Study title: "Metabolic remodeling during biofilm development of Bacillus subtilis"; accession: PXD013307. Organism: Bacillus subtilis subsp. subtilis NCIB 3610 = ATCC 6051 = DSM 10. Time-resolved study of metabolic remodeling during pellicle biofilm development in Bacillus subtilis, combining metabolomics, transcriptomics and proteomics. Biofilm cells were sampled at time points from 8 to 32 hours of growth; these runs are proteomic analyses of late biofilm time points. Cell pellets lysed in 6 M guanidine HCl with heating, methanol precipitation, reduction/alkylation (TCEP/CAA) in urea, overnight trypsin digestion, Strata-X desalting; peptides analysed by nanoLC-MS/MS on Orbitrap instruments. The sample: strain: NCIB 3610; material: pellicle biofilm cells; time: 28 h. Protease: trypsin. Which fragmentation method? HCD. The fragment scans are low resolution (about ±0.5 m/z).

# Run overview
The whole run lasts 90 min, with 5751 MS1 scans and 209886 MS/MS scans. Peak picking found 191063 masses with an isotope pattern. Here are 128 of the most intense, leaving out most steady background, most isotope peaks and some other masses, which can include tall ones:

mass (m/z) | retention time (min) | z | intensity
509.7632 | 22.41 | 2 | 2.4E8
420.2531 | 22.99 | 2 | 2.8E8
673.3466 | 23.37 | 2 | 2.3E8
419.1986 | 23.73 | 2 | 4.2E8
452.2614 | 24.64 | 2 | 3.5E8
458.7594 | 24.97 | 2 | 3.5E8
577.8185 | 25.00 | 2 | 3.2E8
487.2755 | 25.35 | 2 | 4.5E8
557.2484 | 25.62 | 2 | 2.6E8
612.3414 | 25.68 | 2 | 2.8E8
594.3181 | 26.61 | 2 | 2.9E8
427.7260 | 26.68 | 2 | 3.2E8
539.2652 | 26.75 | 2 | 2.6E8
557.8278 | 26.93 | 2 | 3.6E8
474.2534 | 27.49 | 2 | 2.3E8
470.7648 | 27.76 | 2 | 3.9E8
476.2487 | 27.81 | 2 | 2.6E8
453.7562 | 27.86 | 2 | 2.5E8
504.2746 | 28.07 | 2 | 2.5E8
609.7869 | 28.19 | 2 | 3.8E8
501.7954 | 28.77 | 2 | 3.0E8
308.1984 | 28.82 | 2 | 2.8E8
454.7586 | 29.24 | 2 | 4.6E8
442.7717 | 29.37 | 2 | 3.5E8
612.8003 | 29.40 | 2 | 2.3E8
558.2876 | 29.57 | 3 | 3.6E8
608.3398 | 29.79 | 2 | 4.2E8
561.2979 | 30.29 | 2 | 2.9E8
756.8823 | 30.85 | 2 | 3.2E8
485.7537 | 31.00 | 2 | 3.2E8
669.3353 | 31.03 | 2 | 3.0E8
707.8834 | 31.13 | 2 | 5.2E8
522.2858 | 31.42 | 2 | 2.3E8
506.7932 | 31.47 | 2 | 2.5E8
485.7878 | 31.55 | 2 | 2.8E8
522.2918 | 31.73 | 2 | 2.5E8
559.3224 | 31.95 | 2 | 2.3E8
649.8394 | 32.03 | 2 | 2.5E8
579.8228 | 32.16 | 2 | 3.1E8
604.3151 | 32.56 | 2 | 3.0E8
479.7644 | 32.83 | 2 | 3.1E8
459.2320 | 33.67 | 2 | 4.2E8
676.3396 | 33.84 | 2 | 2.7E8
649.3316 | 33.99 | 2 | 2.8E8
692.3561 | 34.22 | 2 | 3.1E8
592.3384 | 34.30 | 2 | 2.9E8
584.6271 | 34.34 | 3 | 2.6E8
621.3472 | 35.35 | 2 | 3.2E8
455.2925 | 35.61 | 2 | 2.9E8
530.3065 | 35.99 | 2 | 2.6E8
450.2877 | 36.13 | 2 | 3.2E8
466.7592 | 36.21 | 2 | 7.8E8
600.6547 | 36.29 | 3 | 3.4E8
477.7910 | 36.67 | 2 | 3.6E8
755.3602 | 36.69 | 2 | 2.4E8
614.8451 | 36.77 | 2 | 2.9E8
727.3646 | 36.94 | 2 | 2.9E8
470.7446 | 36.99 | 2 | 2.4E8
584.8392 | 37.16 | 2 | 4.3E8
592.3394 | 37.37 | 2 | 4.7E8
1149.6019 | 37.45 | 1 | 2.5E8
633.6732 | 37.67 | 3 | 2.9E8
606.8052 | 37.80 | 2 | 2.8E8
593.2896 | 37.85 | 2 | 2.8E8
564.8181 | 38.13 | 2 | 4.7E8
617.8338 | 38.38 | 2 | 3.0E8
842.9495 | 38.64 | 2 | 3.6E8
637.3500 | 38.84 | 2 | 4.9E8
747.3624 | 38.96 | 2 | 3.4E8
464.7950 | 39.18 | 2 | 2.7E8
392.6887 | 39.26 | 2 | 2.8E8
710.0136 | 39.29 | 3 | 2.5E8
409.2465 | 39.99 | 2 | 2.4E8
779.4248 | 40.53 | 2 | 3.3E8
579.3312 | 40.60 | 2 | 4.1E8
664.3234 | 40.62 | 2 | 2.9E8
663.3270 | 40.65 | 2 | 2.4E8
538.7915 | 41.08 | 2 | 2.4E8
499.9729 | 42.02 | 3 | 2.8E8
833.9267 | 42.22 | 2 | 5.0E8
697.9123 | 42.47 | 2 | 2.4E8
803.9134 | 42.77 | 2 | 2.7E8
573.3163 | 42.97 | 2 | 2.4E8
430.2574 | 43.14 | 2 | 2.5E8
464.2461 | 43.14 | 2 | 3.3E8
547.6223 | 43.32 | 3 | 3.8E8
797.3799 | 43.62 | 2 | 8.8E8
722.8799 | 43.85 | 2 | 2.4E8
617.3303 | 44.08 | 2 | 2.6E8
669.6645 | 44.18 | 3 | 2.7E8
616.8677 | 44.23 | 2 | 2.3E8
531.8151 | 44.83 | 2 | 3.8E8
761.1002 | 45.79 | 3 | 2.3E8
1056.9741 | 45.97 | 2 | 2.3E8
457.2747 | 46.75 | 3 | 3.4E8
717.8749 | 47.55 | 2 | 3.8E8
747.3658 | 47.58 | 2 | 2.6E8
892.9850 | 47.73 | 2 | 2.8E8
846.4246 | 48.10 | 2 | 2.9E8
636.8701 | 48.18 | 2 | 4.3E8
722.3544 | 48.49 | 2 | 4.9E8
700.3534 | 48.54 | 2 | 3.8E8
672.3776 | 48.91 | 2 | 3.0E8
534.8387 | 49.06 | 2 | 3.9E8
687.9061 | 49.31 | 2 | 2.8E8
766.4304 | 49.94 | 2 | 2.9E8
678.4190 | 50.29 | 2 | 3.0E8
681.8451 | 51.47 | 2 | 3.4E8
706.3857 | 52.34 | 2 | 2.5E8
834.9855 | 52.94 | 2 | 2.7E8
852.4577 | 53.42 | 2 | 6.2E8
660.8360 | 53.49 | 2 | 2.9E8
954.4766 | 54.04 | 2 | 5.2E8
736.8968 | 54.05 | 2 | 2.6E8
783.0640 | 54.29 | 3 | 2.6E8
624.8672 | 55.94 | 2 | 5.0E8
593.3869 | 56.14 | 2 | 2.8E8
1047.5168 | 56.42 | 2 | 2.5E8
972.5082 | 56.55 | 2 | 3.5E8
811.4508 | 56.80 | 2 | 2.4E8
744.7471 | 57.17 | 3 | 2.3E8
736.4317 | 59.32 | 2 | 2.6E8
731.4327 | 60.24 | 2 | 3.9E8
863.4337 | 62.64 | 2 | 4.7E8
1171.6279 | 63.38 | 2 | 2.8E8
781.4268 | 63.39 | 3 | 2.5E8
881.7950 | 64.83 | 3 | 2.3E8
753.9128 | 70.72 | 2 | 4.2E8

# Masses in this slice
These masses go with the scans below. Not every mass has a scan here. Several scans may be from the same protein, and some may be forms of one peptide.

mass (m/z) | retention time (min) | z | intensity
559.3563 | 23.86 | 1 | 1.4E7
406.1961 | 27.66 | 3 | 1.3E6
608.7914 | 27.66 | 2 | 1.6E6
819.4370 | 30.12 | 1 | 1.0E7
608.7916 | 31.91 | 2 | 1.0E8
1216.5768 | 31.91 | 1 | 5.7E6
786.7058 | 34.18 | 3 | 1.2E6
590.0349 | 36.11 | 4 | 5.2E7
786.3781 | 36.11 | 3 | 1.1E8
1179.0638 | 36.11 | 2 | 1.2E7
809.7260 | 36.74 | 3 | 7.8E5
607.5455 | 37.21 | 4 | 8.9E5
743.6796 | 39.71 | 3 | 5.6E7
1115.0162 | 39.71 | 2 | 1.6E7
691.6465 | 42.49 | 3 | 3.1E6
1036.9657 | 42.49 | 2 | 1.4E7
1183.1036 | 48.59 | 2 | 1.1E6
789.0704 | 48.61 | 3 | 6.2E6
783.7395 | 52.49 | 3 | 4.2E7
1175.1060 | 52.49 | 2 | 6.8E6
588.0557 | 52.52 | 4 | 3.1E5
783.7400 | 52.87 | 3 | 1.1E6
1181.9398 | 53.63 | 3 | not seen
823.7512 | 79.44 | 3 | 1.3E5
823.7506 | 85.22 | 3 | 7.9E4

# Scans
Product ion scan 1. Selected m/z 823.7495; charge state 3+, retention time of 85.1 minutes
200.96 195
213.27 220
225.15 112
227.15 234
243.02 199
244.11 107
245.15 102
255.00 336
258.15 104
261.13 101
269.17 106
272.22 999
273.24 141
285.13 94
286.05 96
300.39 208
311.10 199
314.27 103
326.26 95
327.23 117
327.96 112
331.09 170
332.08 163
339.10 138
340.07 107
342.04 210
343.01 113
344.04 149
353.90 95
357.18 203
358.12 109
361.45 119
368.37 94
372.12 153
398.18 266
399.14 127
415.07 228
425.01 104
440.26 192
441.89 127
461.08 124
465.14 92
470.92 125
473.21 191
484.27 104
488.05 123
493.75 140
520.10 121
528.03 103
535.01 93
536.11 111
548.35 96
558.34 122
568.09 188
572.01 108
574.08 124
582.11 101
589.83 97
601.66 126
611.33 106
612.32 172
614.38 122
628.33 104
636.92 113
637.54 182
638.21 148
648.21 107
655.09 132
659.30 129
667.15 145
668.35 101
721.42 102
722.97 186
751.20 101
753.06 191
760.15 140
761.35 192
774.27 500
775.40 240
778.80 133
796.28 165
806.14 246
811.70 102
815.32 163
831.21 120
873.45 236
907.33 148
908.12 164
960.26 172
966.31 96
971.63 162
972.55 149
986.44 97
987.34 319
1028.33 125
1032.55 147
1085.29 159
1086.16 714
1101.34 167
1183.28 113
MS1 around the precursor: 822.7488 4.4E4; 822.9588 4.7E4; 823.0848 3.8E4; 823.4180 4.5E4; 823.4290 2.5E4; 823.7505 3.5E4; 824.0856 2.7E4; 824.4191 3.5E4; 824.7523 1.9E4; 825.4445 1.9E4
Ion assignments:
| m/z | ion |
|---|---|
| 774.27 | y6 |
| 873.45 | y7 +V |
| 986.44 | y8 +L |
| 971.63 | y16++ |
| 1028.33 | y17++ +I |
| 272.22 | a2 |
| 775.40 | y6 isotope |
Peptide call: WIDIQEELELDVLVHGEFER (almost certain)

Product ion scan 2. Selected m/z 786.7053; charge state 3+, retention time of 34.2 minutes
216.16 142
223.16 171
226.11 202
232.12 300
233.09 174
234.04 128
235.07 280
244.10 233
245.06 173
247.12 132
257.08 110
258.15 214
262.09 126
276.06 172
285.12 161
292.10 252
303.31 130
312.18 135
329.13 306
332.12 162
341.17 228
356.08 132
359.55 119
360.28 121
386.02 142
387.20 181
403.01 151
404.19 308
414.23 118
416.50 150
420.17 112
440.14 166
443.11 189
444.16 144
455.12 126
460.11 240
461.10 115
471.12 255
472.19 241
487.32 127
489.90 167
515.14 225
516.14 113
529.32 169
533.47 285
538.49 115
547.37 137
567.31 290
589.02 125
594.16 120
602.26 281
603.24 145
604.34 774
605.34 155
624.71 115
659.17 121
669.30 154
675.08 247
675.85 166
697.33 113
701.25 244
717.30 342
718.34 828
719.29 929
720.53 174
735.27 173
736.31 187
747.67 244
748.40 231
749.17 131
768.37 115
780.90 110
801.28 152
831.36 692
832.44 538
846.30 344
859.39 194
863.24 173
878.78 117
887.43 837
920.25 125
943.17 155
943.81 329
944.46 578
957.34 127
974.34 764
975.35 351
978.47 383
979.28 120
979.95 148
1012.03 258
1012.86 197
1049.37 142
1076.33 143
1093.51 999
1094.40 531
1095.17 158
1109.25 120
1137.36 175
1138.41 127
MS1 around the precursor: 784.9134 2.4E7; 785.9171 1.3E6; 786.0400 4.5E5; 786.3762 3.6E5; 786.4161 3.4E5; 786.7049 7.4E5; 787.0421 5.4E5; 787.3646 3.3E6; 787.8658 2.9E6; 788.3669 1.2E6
Ion assignments:
| m/z | ion |
|---|---|
| 404.19 | y3 +TKR |
| 604.34 | y5 +AE |
| 718.34 | y6 +N |
| 831.36 | y7 +I |
| 978.47 | y8 +F |
| 1093.51 | y9 +N(+0.98) |
| 547.37 | y9++ |
| 878.78 | y14++ |
| 329.13 | b3 +KAE |
| 515.14 | b4 +W |
| 602.26 | b5 +S |
| 717.30 | b6 +D |
| 846.30 | b7 +E |
| 974.34 | b8 +Q |
| 1137.36 | b9 +Y |
| 285.12 | y2-H2O |
| 387.20 | y3-NH3 |
| 957.34 | b8-NH3 |
| 603.24 | b5 isotope |
| 605.34 | y5 isotope |
| 975.35 | b8 isotope |
| 979.28 | y8 isotope |
| 1094.40 | y9 isotope |
| 1138.41 | b9 isotope |
Peptide call: KAEWSDEQYQN(+0.98)FINAETKR (highly likely) / KAEWSDEQYQNFIN(+0.98)AETKR (less likely)

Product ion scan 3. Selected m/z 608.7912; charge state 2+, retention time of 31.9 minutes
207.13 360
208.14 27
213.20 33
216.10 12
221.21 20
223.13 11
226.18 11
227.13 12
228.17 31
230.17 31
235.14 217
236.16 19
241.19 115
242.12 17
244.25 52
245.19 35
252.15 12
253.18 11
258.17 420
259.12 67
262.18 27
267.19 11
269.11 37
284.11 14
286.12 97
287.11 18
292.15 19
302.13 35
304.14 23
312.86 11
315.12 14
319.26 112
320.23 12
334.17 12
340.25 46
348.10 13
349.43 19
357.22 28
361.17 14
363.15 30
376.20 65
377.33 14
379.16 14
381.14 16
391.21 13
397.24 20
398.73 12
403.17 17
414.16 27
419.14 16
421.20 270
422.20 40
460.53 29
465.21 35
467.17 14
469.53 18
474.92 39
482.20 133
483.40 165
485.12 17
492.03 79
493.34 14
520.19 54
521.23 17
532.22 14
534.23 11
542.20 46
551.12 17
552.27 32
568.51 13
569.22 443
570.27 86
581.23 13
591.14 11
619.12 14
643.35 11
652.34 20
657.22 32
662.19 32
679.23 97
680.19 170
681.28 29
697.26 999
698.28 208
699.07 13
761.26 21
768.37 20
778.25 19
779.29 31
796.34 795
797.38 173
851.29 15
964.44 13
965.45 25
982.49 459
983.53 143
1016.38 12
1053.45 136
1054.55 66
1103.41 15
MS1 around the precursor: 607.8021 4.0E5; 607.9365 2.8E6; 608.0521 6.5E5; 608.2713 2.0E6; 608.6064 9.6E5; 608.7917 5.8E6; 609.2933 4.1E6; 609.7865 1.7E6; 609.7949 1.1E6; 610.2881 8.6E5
Ion assignments:
| m/z | ion |
|---|---|
| 262.18 | y2 +SR |
| 319.26 | y3 +G |
| 482.20 | y4 +Y |
| 569.22 | y5 +S |
| 697.26 | y6 +Q |
| 796.34 | y7 +V |
| 982.49 | y8 +W |
| 1053.45 | y9 +A |
| 235.14 | b2 +YA |
| 421.20 | b3 +W |
| 520.19 | b4 +V |
| 302.13 | y3-NH3 |
| 465.21 | y4-NH3 |
| 552.27 | y5-NH3 |
| 679.23 | y6-H2O |
| 680.19 | y6-NH3 |
| 779.29 | y7-NH3 |
| 965.45 | y8-NH3 |
| 207.13 | a2 |
| 422.20 | b3 isotope |
| 521.23 | b4 isotope |
| 570.27 | y5 isotope |
| 681.28 | y6-NH3 isotope |
| 698.28 | y6 isotope |
| 797.38 | y7 isotope |
| 983.53 | y8 isotope |
| 1054.55 | y9 isotope |
Peptide call: YAWVQSYGSR (almost certain)

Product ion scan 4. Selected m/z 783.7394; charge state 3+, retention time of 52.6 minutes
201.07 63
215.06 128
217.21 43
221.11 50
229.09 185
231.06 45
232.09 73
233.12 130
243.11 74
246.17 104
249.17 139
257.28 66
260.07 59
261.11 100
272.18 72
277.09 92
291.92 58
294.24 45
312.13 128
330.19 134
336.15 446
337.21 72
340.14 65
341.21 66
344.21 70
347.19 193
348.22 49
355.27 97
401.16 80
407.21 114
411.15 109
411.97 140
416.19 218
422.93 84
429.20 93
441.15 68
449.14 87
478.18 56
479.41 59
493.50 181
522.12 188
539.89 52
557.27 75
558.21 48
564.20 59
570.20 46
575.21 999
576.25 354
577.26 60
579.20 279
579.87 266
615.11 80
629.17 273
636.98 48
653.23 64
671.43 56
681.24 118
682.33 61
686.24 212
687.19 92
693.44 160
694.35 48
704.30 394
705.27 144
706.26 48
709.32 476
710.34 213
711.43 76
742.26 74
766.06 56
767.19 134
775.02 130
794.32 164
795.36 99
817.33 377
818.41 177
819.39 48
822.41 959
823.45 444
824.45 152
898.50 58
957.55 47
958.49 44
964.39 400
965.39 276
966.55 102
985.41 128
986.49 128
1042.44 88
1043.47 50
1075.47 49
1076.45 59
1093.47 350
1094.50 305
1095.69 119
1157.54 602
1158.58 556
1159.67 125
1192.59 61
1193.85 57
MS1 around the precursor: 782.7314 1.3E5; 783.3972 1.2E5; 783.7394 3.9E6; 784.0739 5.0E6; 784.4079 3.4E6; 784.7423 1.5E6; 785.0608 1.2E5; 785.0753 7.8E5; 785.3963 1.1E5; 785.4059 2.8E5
Ion assignments:
| m/z | ion |
|---|---|
| 246.17 | y2 +VK |
| 347.19 | y3 +T |
| 478.18 | y4 +M |
| 575.21 | y5 +P |
| 704.30 | y6 +E |
| 817.33 | y7 +I |
| 964.39 | y8 +F |
| 1093.47 | y9 +E |
| 1192.59 | y10 +V |
| 260.07 | b2 +C(+57.02)V |
| 416.19 | b3 +R |
| 709.32 | b6 +PPV |
| 355.27 | b6++ |
| 822.41 | b7 +I |
| 411.97 | b7++ |
| 985.41 | b8 +Y |
| 493.50 | b8++ |
| 1042.44 | b9 +G |
| 1157.54 | b10 +D |
| 579.20 | b10++ |
| 693.44 | b12++ +VE |
| 229.09 | y2-NH3 |
| 330.19 | y3-NH3 |
| 557.27 | y5-H2O |
| 1075.47 | y9-H2O |
| 1076.45 | y9-NH3 |
| 232.09 | a2 |
| 576.25 | y5 isotope |
| 705.27 | y6 isotope |
| 710.34 | b6 isotope |
| 818.41 | y7 isotope |
| 965.39 | y8 isotope |
| 1094.50 | y9 isotope |
| 1158.58 | b10 isotope |
Peptide call: C(+57.02)VRPPVIYGDVEFIEPMTVK (almost certain)

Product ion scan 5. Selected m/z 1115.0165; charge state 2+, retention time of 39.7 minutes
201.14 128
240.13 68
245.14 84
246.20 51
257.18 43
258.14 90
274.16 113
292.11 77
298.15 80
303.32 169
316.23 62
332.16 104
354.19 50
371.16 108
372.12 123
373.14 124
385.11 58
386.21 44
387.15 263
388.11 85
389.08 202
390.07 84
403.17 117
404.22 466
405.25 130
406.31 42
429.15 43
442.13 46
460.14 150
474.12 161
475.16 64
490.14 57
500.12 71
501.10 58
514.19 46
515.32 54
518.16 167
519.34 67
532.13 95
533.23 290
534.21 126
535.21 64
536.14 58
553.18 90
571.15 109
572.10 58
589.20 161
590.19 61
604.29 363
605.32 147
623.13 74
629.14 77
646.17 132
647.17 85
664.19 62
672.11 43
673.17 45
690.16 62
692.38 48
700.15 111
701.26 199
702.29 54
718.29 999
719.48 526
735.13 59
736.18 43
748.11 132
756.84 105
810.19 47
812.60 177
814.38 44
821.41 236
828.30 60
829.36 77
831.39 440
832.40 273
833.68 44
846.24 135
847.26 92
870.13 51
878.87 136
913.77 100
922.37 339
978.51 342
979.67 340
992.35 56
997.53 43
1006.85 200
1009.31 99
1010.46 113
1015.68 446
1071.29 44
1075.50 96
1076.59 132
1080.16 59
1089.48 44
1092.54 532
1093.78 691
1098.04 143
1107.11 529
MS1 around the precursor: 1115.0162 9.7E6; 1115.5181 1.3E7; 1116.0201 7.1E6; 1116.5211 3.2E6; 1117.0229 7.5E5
Relative to scan 2, this peptide measures about 129.08 Da lighter. The peaks in common include that scan's y3, y5, y7 and y8.
Ion assignments:
| m/z | ion |
|---|---|
| 303.32 | y2 +KR |
| 404.22 | y3 +T |
| 533.23 | y4 +E |
| 604.29 | y5 +A |
| 831.39 | y7 +IN |
| 978.51 | y8 +F |
| 1092.54 | y9 +N |
| 692.38 | y11++ +YQ |
| 922.37 | y15++ |
| 201.14 | b2 +AE |
| 387.15 | b3 +W |
| 474.12 | b4 +S |
| 589.20 | b5 +D |
| 846.24 | b7 +EQ |
| 1009.31 | b8 +Y |
| 515.32 | y4-H2O |
| 814.38 | y7-NH3 |
| 1075.50 | y9-NH3 |
| 571.15 | b5-H2O |
| 700.15 | b6-H2O |
| 828.30 | b7-H2O |
| 829.36 | b7-NH3 |
| 992.35 | b8-NH3 |
| 690.16 | a6 |
| 718.29 | y6 or b6 |
| 388.11 | b3 isotope |
| 405.25 | y3 isotope |
| 475.16 | b4 isotope |
| 534.21 | y4 isotope |
| 590.19 | b5 isotope |
| 605.32 | y5 isotope |
| 832.40 | y7 isotope |
| 847.26 | b7 isotope |
Peptide call: AEWSDEQYQNFINAETKR (almost certain)

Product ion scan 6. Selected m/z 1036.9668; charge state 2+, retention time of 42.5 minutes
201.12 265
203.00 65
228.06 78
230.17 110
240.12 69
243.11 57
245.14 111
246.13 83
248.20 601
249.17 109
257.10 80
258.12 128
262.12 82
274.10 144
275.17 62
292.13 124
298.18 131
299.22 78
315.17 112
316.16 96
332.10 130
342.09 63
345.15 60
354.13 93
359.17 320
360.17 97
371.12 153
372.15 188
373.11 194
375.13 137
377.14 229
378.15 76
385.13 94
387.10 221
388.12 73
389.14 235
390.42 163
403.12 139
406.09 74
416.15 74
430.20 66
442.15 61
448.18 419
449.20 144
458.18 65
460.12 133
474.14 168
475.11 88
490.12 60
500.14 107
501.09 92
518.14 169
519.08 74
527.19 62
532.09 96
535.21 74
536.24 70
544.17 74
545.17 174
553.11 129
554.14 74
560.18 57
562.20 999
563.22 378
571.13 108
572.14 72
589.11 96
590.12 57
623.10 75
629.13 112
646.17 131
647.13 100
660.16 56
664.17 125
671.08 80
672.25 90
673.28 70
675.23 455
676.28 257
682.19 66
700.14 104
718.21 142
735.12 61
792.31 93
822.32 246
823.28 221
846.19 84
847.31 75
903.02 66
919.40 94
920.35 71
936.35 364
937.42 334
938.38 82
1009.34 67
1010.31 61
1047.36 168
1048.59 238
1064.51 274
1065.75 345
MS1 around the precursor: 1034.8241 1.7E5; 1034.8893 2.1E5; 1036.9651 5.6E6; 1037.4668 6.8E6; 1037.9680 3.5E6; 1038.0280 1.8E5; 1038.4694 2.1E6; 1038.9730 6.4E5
Relative to scan 5, this peptide measures about 156.10 Da lighter. Shared peaks include scan 5's b2, b3, b4, b5, b7 and b8. Moved by the same mass: that scan's y3 to 248.20 (y2 here), y4 to 377.14 (y3 here), y5 to 448.18 (y4 here), y7 to 675.23 (y6 here), y8 to 822.32 (y7 here).
Ion assignments:
| m/z | ion |
|---|---|
| 248.20 | y2 +TK |
| 377.14 | y3 +E |
| 448.18 | y4 +A |
| 562.20 | y5 +N |
| 675.23 | y6 +I |
| 822.32 | y7 +F |
| 936.35 | y8 +N |
| 1064.51 | y9 +Q |
| 201.12 | b2 +AE |
| 387.10 | b3 +W |
| 474.14 | b4 +S |
| 589.11 | b5 +D |
| 718.21 | b6 +E |
| 846.19 | b7 +Q |
| 1009.34 | b8 +Y |
| 430.20 | y4-H2O |
| 544.17 | y5-H2O |
| 545.17 | y5-NH3 |
| 919.40 | y8-NH3 |
| 571.13 | b5-H2O |
| 700.14 | b6-H2O |
| 359.17 | a3 |
| 378.15 | y3 isotope |
| 388.12 | b3 isotope |
| 449.20 | y4 isotope |
| 563.22 | y5 isotope |
| 676.28 | y6 isotope |
| 920.35 | y8-NH3 isotope |
Peptide call: AEWSDEQYQNFINAETK (almost certain)

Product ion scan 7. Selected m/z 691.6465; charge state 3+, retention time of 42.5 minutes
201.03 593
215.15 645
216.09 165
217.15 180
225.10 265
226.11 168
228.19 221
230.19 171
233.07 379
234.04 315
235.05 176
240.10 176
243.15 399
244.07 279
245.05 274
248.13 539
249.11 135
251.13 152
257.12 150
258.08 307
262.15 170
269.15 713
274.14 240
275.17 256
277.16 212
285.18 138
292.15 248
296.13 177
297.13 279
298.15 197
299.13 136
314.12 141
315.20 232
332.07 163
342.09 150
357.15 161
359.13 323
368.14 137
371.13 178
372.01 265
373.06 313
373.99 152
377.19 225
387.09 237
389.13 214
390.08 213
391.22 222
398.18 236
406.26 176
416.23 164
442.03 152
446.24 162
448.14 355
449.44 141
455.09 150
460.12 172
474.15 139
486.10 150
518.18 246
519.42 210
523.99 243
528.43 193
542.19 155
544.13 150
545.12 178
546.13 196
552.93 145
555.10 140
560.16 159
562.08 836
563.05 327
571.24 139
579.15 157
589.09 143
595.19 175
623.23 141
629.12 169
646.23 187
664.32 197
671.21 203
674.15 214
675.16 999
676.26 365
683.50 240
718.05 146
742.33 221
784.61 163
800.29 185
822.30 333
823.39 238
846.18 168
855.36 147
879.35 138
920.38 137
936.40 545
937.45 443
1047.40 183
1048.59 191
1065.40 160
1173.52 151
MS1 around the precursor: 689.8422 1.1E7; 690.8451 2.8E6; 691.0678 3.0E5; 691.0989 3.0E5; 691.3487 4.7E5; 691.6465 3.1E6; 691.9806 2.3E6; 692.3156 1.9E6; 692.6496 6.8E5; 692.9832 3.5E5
Same neutral mass as scan 6, in a different charge state and at about the same time. The peaks in common include scan 6's b7, y2, y3, y4, y5, y6, y7 and y8.
Ion assignments:
| m/z | ion |
|---|---|
| 248.13 | y2 +TK |
| 377.19 | y3 +E |
| 448.14 | y4 +A |
| 562.08 | y5 +N |
| 675.16 | y6 +I |
| 822.30 | y7 +F |
| 936.40 | y8 +N |
| 800.29 | y13++ |
| 201.03 | b2 +AE |
| 387.09 | b3 +W |
| 474.15 | b4 +S |
| 589.09 | b5 +D |
| 846.18 | b7 +EQ |
| 359.13 | a3 |
| 563.05 | y5 isotope |
| 676.26 | y6 isotope |
Peptide call: AEWSDEQYQNFINAETK (almost certain)

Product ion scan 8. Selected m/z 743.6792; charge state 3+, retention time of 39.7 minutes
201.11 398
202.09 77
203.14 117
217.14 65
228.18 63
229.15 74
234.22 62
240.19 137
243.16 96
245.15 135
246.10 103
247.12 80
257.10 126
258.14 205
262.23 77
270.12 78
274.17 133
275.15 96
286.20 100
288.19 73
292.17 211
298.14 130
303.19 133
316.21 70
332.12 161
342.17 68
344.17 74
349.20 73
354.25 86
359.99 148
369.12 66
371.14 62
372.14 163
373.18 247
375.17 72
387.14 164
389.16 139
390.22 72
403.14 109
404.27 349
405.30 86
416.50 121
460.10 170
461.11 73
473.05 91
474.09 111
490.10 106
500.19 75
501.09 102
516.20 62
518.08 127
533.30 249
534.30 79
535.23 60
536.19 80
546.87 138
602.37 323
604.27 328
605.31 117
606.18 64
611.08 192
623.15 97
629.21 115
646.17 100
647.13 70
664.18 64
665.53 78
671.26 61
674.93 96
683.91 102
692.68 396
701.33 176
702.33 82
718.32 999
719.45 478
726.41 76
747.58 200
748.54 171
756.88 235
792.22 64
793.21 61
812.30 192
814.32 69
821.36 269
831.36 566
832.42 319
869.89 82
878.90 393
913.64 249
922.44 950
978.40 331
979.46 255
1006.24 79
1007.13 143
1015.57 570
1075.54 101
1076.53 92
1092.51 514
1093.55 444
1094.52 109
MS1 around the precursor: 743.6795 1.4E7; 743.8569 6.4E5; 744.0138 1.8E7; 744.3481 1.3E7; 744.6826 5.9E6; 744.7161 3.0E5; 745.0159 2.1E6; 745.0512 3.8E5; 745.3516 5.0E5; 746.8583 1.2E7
Same neutral mass as scan 5, at another charge and at about the same time. Recurring here: that scan's y2, y3, y4, y5, y7, y8, y9 and y11++.
Ion assignments:
| m/z | ion |
|---|---|
| 303.19 | y2 +KR |
| 404.27 | y3 +T |
| 533.30 | y4 +E |
| 604.27 | y5 +A |
| 718.32 | y6 +N |
| 831.36 | y7 +I |
| 978.40 | y8 +F |
| 1092.51 | y9 +N |
| 546.87 | y9++ |
| 611.08 | y10++ +Q |
| 692.68 | y11++ +Y |
| 878.90 | y14++ +DEQ |
| 201.11 | b2 +AE |
| 387.14 | b3 +W |
| 474.09 | b4 +S |
| 516.20 | y4-NH3 |
| 814.32 | y7-NH3 |
| 369.12 | b3-H2O |
| 913.64 | b15++ or y15-NH3++ |
| 405.30 | y3 isotope |
| 534.30 | y4 isotope |
| 605.31 | y5 isotope |
| 719.45 | y6 isotope |
| 832.42 | y7 isotope |
| 979.46 | y8 isotope |
| 1093.55 | y9 isotope |
Peptide call: AEWSDEQYQNFINAETKR (almost certain)

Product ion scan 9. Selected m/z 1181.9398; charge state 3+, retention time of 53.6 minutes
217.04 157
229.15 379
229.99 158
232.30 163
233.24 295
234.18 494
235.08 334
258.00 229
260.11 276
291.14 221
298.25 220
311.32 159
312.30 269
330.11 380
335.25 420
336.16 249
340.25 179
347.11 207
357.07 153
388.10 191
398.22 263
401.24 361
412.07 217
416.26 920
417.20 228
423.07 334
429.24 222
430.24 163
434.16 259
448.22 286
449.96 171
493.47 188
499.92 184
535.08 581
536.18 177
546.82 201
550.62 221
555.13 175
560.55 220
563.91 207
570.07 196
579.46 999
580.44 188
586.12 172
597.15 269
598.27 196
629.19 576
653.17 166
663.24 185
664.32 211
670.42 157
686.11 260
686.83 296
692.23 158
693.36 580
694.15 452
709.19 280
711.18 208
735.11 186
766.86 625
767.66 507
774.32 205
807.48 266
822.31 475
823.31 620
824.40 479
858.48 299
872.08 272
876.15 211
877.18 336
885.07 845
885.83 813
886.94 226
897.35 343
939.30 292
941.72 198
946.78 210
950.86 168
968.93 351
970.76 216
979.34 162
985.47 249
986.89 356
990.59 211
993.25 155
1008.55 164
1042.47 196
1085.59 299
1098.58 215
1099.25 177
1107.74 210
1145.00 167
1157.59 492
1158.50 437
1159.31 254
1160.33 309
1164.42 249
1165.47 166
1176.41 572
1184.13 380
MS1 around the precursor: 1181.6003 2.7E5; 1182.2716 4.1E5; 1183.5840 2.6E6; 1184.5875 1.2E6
Ion assignments:
| m/z | ion |
|---|---|
| 234.18 | y2 +SK |
| 335.25 | y3 +T |
| 448.22 | y4 +L |
| 663.24 | y6 +QS |
| 897.35 | y8 +YA |
| 885.07 | y16++ |
| 260.11 | b2 +C(+57.02)V |
| 416.26 | b3 +R |
| 985.47 | b8 |
| 493.47 | b8++ |
| 1042.47 | b9 +G |
| 1157.59 | b10 +D |
| 579.46 | b10++ |
| 693.36 | b12++ +VE |
| 766.86 | b13++ +F |
| 398.22 | b3-H2O |
| 417.20 | b3 isotope |
| 1158.50 | b10 isotope |
Peptide call: C(+57.02)VRPPVIYGDVEFIEPMTVKDTVYAQSLTSK at M+1 (almost certain)

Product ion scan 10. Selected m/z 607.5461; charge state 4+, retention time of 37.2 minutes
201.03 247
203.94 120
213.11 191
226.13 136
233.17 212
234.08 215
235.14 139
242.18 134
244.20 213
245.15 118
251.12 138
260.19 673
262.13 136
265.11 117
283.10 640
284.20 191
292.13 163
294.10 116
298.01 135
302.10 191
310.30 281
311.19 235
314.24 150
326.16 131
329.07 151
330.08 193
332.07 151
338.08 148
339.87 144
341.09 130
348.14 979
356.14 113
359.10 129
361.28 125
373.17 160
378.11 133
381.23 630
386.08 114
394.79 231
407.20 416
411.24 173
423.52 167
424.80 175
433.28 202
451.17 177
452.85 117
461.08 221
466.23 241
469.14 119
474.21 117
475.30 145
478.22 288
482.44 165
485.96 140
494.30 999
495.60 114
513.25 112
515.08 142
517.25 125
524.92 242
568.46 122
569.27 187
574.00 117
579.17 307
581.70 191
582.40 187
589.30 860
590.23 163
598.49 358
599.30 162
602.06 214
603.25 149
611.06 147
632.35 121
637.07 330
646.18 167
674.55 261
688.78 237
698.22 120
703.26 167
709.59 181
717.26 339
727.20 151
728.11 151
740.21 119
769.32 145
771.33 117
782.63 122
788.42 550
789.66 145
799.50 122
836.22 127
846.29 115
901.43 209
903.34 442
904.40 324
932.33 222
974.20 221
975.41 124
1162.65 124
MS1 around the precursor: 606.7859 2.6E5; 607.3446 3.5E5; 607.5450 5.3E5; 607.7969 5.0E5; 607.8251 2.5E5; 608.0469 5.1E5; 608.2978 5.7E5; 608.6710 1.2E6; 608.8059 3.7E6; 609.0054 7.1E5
Ion assignments: nothing assigned
Peptide call: unknown

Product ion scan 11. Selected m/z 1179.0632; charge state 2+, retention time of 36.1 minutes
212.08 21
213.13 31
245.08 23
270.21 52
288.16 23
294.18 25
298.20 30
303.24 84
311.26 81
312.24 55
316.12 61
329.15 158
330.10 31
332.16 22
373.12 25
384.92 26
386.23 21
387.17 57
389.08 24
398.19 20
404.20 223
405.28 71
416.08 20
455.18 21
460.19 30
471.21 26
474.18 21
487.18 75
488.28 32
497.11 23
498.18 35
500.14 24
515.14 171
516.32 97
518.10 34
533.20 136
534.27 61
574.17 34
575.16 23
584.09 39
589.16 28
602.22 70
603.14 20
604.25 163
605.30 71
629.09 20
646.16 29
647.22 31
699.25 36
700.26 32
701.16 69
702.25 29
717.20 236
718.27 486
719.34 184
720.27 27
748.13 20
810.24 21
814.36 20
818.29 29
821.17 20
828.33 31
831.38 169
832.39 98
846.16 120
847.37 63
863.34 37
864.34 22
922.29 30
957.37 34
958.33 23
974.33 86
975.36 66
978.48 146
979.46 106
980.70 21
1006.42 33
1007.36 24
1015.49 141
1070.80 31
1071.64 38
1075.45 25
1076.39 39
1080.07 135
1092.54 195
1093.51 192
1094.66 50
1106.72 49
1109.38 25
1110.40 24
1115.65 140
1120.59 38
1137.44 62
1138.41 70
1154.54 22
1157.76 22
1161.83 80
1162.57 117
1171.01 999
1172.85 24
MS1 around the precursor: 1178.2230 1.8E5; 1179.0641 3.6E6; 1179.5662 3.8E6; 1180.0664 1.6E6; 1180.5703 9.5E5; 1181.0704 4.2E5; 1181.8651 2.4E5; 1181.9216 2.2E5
Against scan 2, the neutral mass is about 0.98 Da lighter. The peaks in common include that scan's b7, b8, b9, y3, y5, y6, y7 and y8.
Ion assignments:
| m/z | ion |
|---|---|
| 303.24 | y2 +KR |
| 404.20 | y3 +T |
| 533.20 | y4 +E |
| 604.25 | y5 +A |
| 718.27 | y6 +N |
| 831.38 | y7 +I |
| 978.48 | y8 +F |
| 1092.54 | y9 +N |
| 329.15 | b3 +KAE |
| 515.14 | b4 +W |
| 602.22 | b5 +S |
| 717.20 | b6 +D |
| 846.16 | b7 +E |
| 974.33 | b8 +Q |
| 1137.44 | b9 +Y |
| 387.17 | y3-NH3 |
| 814.36 | y7-NH3 |
| 1075.45 | y9-NH3 |
| 497.11 | b4-H2O |
| 498.18 | b4-NH3 |
| 699.25 | b6-H2O |
| 828.33 | b7-H2O |
| 957.37 | b8-NH3 |
| 487.18 | a4 |
| 574.17 | a5 |
| 818.29 | a7 |
| 1171.01 | precursor-NH3++ |
| 405.28 | y3 isotope |
| 534.27 | y4 isotope |
| 603.14 | b5 isotope |
| 605.30 | y5 isotope |
| 719.34 | y6 isotope |
| 832.39 | y7 isotope |
| 958.33 | b8-NH3 isotope |
| 975.36 | b8 isotope |
| 979.46 | y8 isotope |
Peptide call: KAEWSDEQYQNFINAETKR (almost certain)

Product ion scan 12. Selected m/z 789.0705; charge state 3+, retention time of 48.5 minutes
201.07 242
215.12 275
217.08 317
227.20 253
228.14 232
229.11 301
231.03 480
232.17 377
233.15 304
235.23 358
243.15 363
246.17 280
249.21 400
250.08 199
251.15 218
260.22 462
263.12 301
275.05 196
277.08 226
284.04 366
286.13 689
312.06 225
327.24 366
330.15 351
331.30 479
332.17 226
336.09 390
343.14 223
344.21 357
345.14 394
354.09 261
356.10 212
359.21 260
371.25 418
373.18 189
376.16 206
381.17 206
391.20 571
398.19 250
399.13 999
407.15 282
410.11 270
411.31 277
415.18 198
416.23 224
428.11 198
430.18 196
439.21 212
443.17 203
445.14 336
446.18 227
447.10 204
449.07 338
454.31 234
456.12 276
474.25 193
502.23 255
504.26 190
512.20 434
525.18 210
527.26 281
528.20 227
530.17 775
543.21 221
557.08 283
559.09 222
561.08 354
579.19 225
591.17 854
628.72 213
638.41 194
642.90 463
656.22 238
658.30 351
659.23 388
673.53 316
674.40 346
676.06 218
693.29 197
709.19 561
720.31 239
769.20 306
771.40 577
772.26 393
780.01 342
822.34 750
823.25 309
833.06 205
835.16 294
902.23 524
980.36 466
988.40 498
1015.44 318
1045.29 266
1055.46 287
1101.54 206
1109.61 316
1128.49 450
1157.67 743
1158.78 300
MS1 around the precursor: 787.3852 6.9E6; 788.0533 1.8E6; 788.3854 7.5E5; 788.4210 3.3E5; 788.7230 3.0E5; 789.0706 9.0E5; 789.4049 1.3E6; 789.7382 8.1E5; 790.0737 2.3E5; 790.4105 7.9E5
Relative to scan 4, this peptide measures about 15.99 Da heavier. Recurring here: scan 4's b3, b6, b7, b10++, b12++ and y2. Shifted by that mass: that scan's y5 to 591.17, y6 to 720.31, y8 to 980.36, y9 to 1109.61.
Ion assignments:
| m/z | ion |
|---|---|
| 246.17 | y2 +VK |
| 591.17 | y5 +PM(+15.99)T |
| 720.31 | y6 +E |
| 980.36 | y8 +FI |
| 1109.61 | y9 +E |
| 416.23 | b3 +C(+57.02)VR |
| 709.19 | b6 +PPV |
| 822.34 | b7 +I |
| 579.19 | b10++ +YGD |
| 628.72 | b11++ +V |
| 693.29 | b12++ +E |
| 823.25 | b7 isotope |
Peptide call: C(+57.02)VRPPVIYGDVEFIEPM(+15.99)TVK (almost certain)

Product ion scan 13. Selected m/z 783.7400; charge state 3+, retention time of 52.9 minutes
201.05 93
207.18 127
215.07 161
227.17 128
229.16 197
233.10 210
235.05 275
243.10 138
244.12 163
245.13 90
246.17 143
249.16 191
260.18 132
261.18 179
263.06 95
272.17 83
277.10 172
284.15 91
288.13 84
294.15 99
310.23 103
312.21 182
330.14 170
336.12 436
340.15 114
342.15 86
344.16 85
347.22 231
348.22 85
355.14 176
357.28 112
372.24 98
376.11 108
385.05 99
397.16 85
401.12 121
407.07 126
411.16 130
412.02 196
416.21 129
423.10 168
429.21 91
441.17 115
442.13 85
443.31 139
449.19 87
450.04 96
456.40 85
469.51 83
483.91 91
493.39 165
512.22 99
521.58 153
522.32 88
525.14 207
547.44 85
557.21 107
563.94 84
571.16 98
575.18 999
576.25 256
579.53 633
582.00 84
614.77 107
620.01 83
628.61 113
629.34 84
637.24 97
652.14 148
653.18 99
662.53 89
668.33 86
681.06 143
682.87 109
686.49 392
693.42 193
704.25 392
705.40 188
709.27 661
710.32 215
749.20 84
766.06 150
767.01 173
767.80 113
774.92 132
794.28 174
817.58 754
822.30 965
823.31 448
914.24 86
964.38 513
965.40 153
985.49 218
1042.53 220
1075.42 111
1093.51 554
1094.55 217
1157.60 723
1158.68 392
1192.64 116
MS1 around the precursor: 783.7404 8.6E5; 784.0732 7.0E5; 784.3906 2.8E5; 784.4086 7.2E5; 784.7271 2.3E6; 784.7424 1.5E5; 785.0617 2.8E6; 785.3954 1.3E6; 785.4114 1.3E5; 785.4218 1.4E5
Same precursor as scan 4 and at about the same time. The peaks in common include scan 4's y2, y3, y5, y6, y7, y8, y9 and y10.
Ion assignments:
| m/z | ion |
|---|---|
| 246.17 | y2 +VK |
| 347.22 | y3 +T |
| 575.18 | y5 +PM |
| 704.25 | y6 +E |
| 817.58 | y7 +I |
| 964.38 | y8 +F |
| 1093.51 | y9 +E |
| 1192.64 | y10 +V |
| 682.87 | y12++ +GD |
| 260.18 | b2 +C(+57.02)V |
| 416.21 | b3 +R |
| 709.27 | b6 +PPV |
| 822.30 | b7 +I |
| 985.49 | b8 +Y |
| 493.39 | b8++ |
| 1042.53 | b9 +G |
| 1157.60 | b10 +D |
| 579.53 | b10++ |
| 693.42 | b12++ +VE |
| 767.01 | b13++ +F |
| 576.25 | y5 isotope |
| 705.40 | y6 isotope |
| 710.32 | b6 isotope |
| 823.31 | b7 isotope |
| 965.40 | y8 isotope |
| 1094.55 | y9 isotope |
| 1158.68 | b10 isotope |
Peptide call: C(+57.02)VRPPVIYGDVEFIEPMTVK (almost certain)

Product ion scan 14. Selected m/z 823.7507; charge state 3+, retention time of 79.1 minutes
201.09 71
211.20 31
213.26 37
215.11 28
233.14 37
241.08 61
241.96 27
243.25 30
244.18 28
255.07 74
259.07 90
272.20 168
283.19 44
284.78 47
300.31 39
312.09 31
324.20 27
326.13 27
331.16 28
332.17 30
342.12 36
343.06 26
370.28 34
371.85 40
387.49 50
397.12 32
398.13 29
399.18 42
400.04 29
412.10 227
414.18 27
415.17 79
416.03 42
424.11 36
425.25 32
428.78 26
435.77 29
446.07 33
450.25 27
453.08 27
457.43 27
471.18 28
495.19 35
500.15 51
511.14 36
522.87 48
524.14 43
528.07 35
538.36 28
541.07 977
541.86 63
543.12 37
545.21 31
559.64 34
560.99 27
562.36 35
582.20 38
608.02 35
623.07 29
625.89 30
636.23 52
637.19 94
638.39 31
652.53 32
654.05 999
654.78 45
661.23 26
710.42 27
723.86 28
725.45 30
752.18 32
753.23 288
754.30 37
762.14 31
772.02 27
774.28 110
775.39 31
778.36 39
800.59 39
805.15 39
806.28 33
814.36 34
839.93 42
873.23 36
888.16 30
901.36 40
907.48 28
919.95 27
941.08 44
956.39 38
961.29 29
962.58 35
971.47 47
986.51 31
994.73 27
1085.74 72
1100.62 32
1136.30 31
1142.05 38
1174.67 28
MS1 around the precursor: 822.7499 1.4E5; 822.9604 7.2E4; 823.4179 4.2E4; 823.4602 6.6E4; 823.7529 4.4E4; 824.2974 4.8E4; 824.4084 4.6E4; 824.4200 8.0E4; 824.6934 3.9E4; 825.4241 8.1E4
Ion assignments:
| m/z | ion |
|---|---|
| 637.19 | y5 |
| 774.28 | y6 +H |
| 986.51 | y8 +LV |
| 415.17 | b3 +WID |
| 272.20 | a2 |
| 775.39 | y6 isotope |
Peptide call: WIDIQEELELDVLVHGEFER (highly likely)

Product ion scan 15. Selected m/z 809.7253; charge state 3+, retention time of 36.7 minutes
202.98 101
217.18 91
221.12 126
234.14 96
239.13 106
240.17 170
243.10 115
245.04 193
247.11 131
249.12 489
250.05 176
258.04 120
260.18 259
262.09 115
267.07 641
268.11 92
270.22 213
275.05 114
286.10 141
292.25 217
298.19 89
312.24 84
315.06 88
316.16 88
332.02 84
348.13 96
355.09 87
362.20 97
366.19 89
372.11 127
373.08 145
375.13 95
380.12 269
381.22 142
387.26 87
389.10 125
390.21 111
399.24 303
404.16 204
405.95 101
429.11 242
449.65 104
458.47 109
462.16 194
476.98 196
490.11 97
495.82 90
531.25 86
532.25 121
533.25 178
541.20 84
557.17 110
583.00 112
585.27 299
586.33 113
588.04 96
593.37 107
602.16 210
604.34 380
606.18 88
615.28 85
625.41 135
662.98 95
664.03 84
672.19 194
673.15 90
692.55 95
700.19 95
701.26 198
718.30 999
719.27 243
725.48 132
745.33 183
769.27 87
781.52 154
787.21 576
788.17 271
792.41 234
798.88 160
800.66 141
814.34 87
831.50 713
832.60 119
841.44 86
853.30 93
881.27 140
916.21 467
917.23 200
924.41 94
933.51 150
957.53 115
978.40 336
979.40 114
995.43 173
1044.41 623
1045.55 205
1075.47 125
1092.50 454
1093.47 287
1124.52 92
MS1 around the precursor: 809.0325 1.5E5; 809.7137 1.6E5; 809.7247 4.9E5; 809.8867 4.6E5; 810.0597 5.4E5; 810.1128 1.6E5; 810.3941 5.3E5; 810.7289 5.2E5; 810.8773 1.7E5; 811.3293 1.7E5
Compared with scan 11, the neutral mass is about 70.04 Da heavier. The peaks in common include that scan's y3, y4, y6, y7, y8 and y9. Moved by the same mass: scan 11's b3 to 399.24, b4 to 585.27, b5 to 672.19, b6 to 787.21, b7 to 916.21.
Ion assignments:
| m/z | ion |
|---|---|
| 404.16 | y3 +TKR |
| 533.25 | y4 +E |
| 267.07 | y4++ |
| 718.30 | y6 +NA |
| 831.50 | y7 +I |
| 978.40 | y8 +F |
| 1092.50 | y9 +N |
| 692.55 | y11++ +YQ |
| 270.22 | b2 +K(+70.04)A |
| 399.24 | b3 +E |
| 585.27 | b4 +W |
| 672.19 | b5 +S |
| 787.21 | b6 +D |
| 916.21 | b7 +E |
| 1044.41 | b8 +Q |
| 725.48 | b11++ +YQN |
| 798.88 | b12++ +F |
| 769.27 | b6-H2O |
| 604.34 | y5 or b9++ |
| 586.33 | b4 isotope |
| 673.15 | b5 isotope |
| 719.27 | y6 isotope |
| 788.17 | b6 isotope |
| 832.60 | y7 isotope |
| 917.23 | b7 isotope |
| 979.40 | y8 isotope |
| 1045.55 | b8 isotope |
| 1093.47 | y9 isotope |
Peptide call: K(+70.04)AEWSDEQYQNFINAETKR (more likely than not)

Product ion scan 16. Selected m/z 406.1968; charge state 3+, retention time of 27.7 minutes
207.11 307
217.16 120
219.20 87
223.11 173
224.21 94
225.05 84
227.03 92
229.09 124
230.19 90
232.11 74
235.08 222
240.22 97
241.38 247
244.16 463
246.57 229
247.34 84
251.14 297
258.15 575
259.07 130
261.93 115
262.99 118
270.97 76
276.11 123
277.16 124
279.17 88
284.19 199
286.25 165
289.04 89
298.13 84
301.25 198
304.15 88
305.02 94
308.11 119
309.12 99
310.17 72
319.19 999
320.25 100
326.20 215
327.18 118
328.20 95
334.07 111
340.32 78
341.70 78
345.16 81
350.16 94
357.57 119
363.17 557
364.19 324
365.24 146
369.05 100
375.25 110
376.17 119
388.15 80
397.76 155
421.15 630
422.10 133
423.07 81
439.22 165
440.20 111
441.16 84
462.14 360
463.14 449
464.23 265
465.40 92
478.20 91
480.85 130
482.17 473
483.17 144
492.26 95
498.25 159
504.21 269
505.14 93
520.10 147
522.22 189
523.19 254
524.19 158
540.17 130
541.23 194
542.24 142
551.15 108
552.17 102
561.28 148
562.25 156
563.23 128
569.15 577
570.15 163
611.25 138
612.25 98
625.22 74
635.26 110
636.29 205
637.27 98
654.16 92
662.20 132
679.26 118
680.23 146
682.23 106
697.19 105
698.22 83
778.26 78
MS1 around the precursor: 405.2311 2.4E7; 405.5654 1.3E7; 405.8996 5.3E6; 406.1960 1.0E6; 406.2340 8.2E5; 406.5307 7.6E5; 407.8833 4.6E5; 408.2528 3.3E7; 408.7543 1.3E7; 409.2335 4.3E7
Same neutral mass as scan 3, at another charge, but 4 min earlier. The peaks in common include that scan's b2, b3, y3, y4 and y5.
Ion assignments:
| m/z | ion |
|---|---|
| 319.19 | y3 +GSR |
| 482.17 | y4 +Y |
| 569.15 | y5 +S |
| 235.08 | b2 +YA |
| 421.15 | b3 +W |
| 478.20 | b8++ |
| 340.32 | y6-H2O++ |
| 778.26 | y7-H2O |
| 207.11 | a2 |
| 422.10 | b3 isotope |
| 483.17 | y4 isotope |
| 570.15 | y5 isotope |
Peptide call: YAWVQSYGSR (almost certain)

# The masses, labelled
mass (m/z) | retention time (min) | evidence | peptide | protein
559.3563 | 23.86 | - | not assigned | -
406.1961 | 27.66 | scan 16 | YAWVQSYGSR | metE
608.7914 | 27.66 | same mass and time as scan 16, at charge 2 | YAWVQSYGSR | metE
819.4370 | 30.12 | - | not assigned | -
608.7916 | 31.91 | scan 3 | YAWVQSYGSR | metE
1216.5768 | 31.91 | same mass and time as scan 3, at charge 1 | YAWVQSYGSR | metE
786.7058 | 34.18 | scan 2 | KAEWSDEQYQN(+0.98)FINAETKR (site uncertain) | metE
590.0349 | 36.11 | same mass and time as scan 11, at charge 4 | KAEWSDEQYQNFINAETKR | metE
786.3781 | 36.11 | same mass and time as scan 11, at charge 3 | KAEWSDEQYQNFINAETKR | metE
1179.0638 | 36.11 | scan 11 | KAEWSDEQYQNFINAETKR | metE
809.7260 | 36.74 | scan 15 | K(+70.04)AEWSDEQYQNFINAETKR (uncertain) | metE, if the peptide is right
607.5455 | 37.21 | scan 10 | not assigned | -
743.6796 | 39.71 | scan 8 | AEWSDEQYQNFINAETKR | metE
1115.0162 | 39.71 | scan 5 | AEWSDEQYQNFINAETKR | metE
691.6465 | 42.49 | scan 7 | AEWSDEQYQNFINAETK | metE
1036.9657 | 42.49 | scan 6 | AEWSDEQYQNFINAETK | metE
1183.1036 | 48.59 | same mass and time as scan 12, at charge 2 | C(+57.02)VRPPVIYGDVEFIEPM(+15.99)TVK | metE
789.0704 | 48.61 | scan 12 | C(+57.02)VRPPVIYGDVEFIEPM(+15.99)TVK | metE
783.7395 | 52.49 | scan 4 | C(+57.02)VRPPVIYGDVEFIEPMTVK | metE
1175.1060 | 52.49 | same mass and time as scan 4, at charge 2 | C(+57.02)VRPPVIYGDVEFIEPMTVK | metE
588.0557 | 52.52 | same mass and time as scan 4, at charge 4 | C(+57.02)VRPPVIYGDVEFIEPMTVK | metE
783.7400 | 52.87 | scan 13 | C(+57.02)VRPPVIYGDVEFIEPMTVK | metE
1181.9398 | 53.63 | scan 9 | C(+57.02)VRPPVIYGDVEFIEPMTVKDTVYAQSLTSK at M+1 | metE
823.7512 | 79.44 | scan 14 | WIDIQEELELDVLVHGEFER | metE
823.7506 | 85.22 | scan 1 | WIDIQEELELDVLVHGEFER | metE

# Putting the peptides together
- Scans 1, 2, 3, 4, 5, 6, 7, 8, 9, 11, 12, 13, 14 and 16: 7 peptides of 5-methyltetrahydropteroyltriglutamate--homocysteine methyltransferase (metE, P80877). These scans cover residues 453-491 and 510-550 of its 762 residues. Scan 15 may belong here too.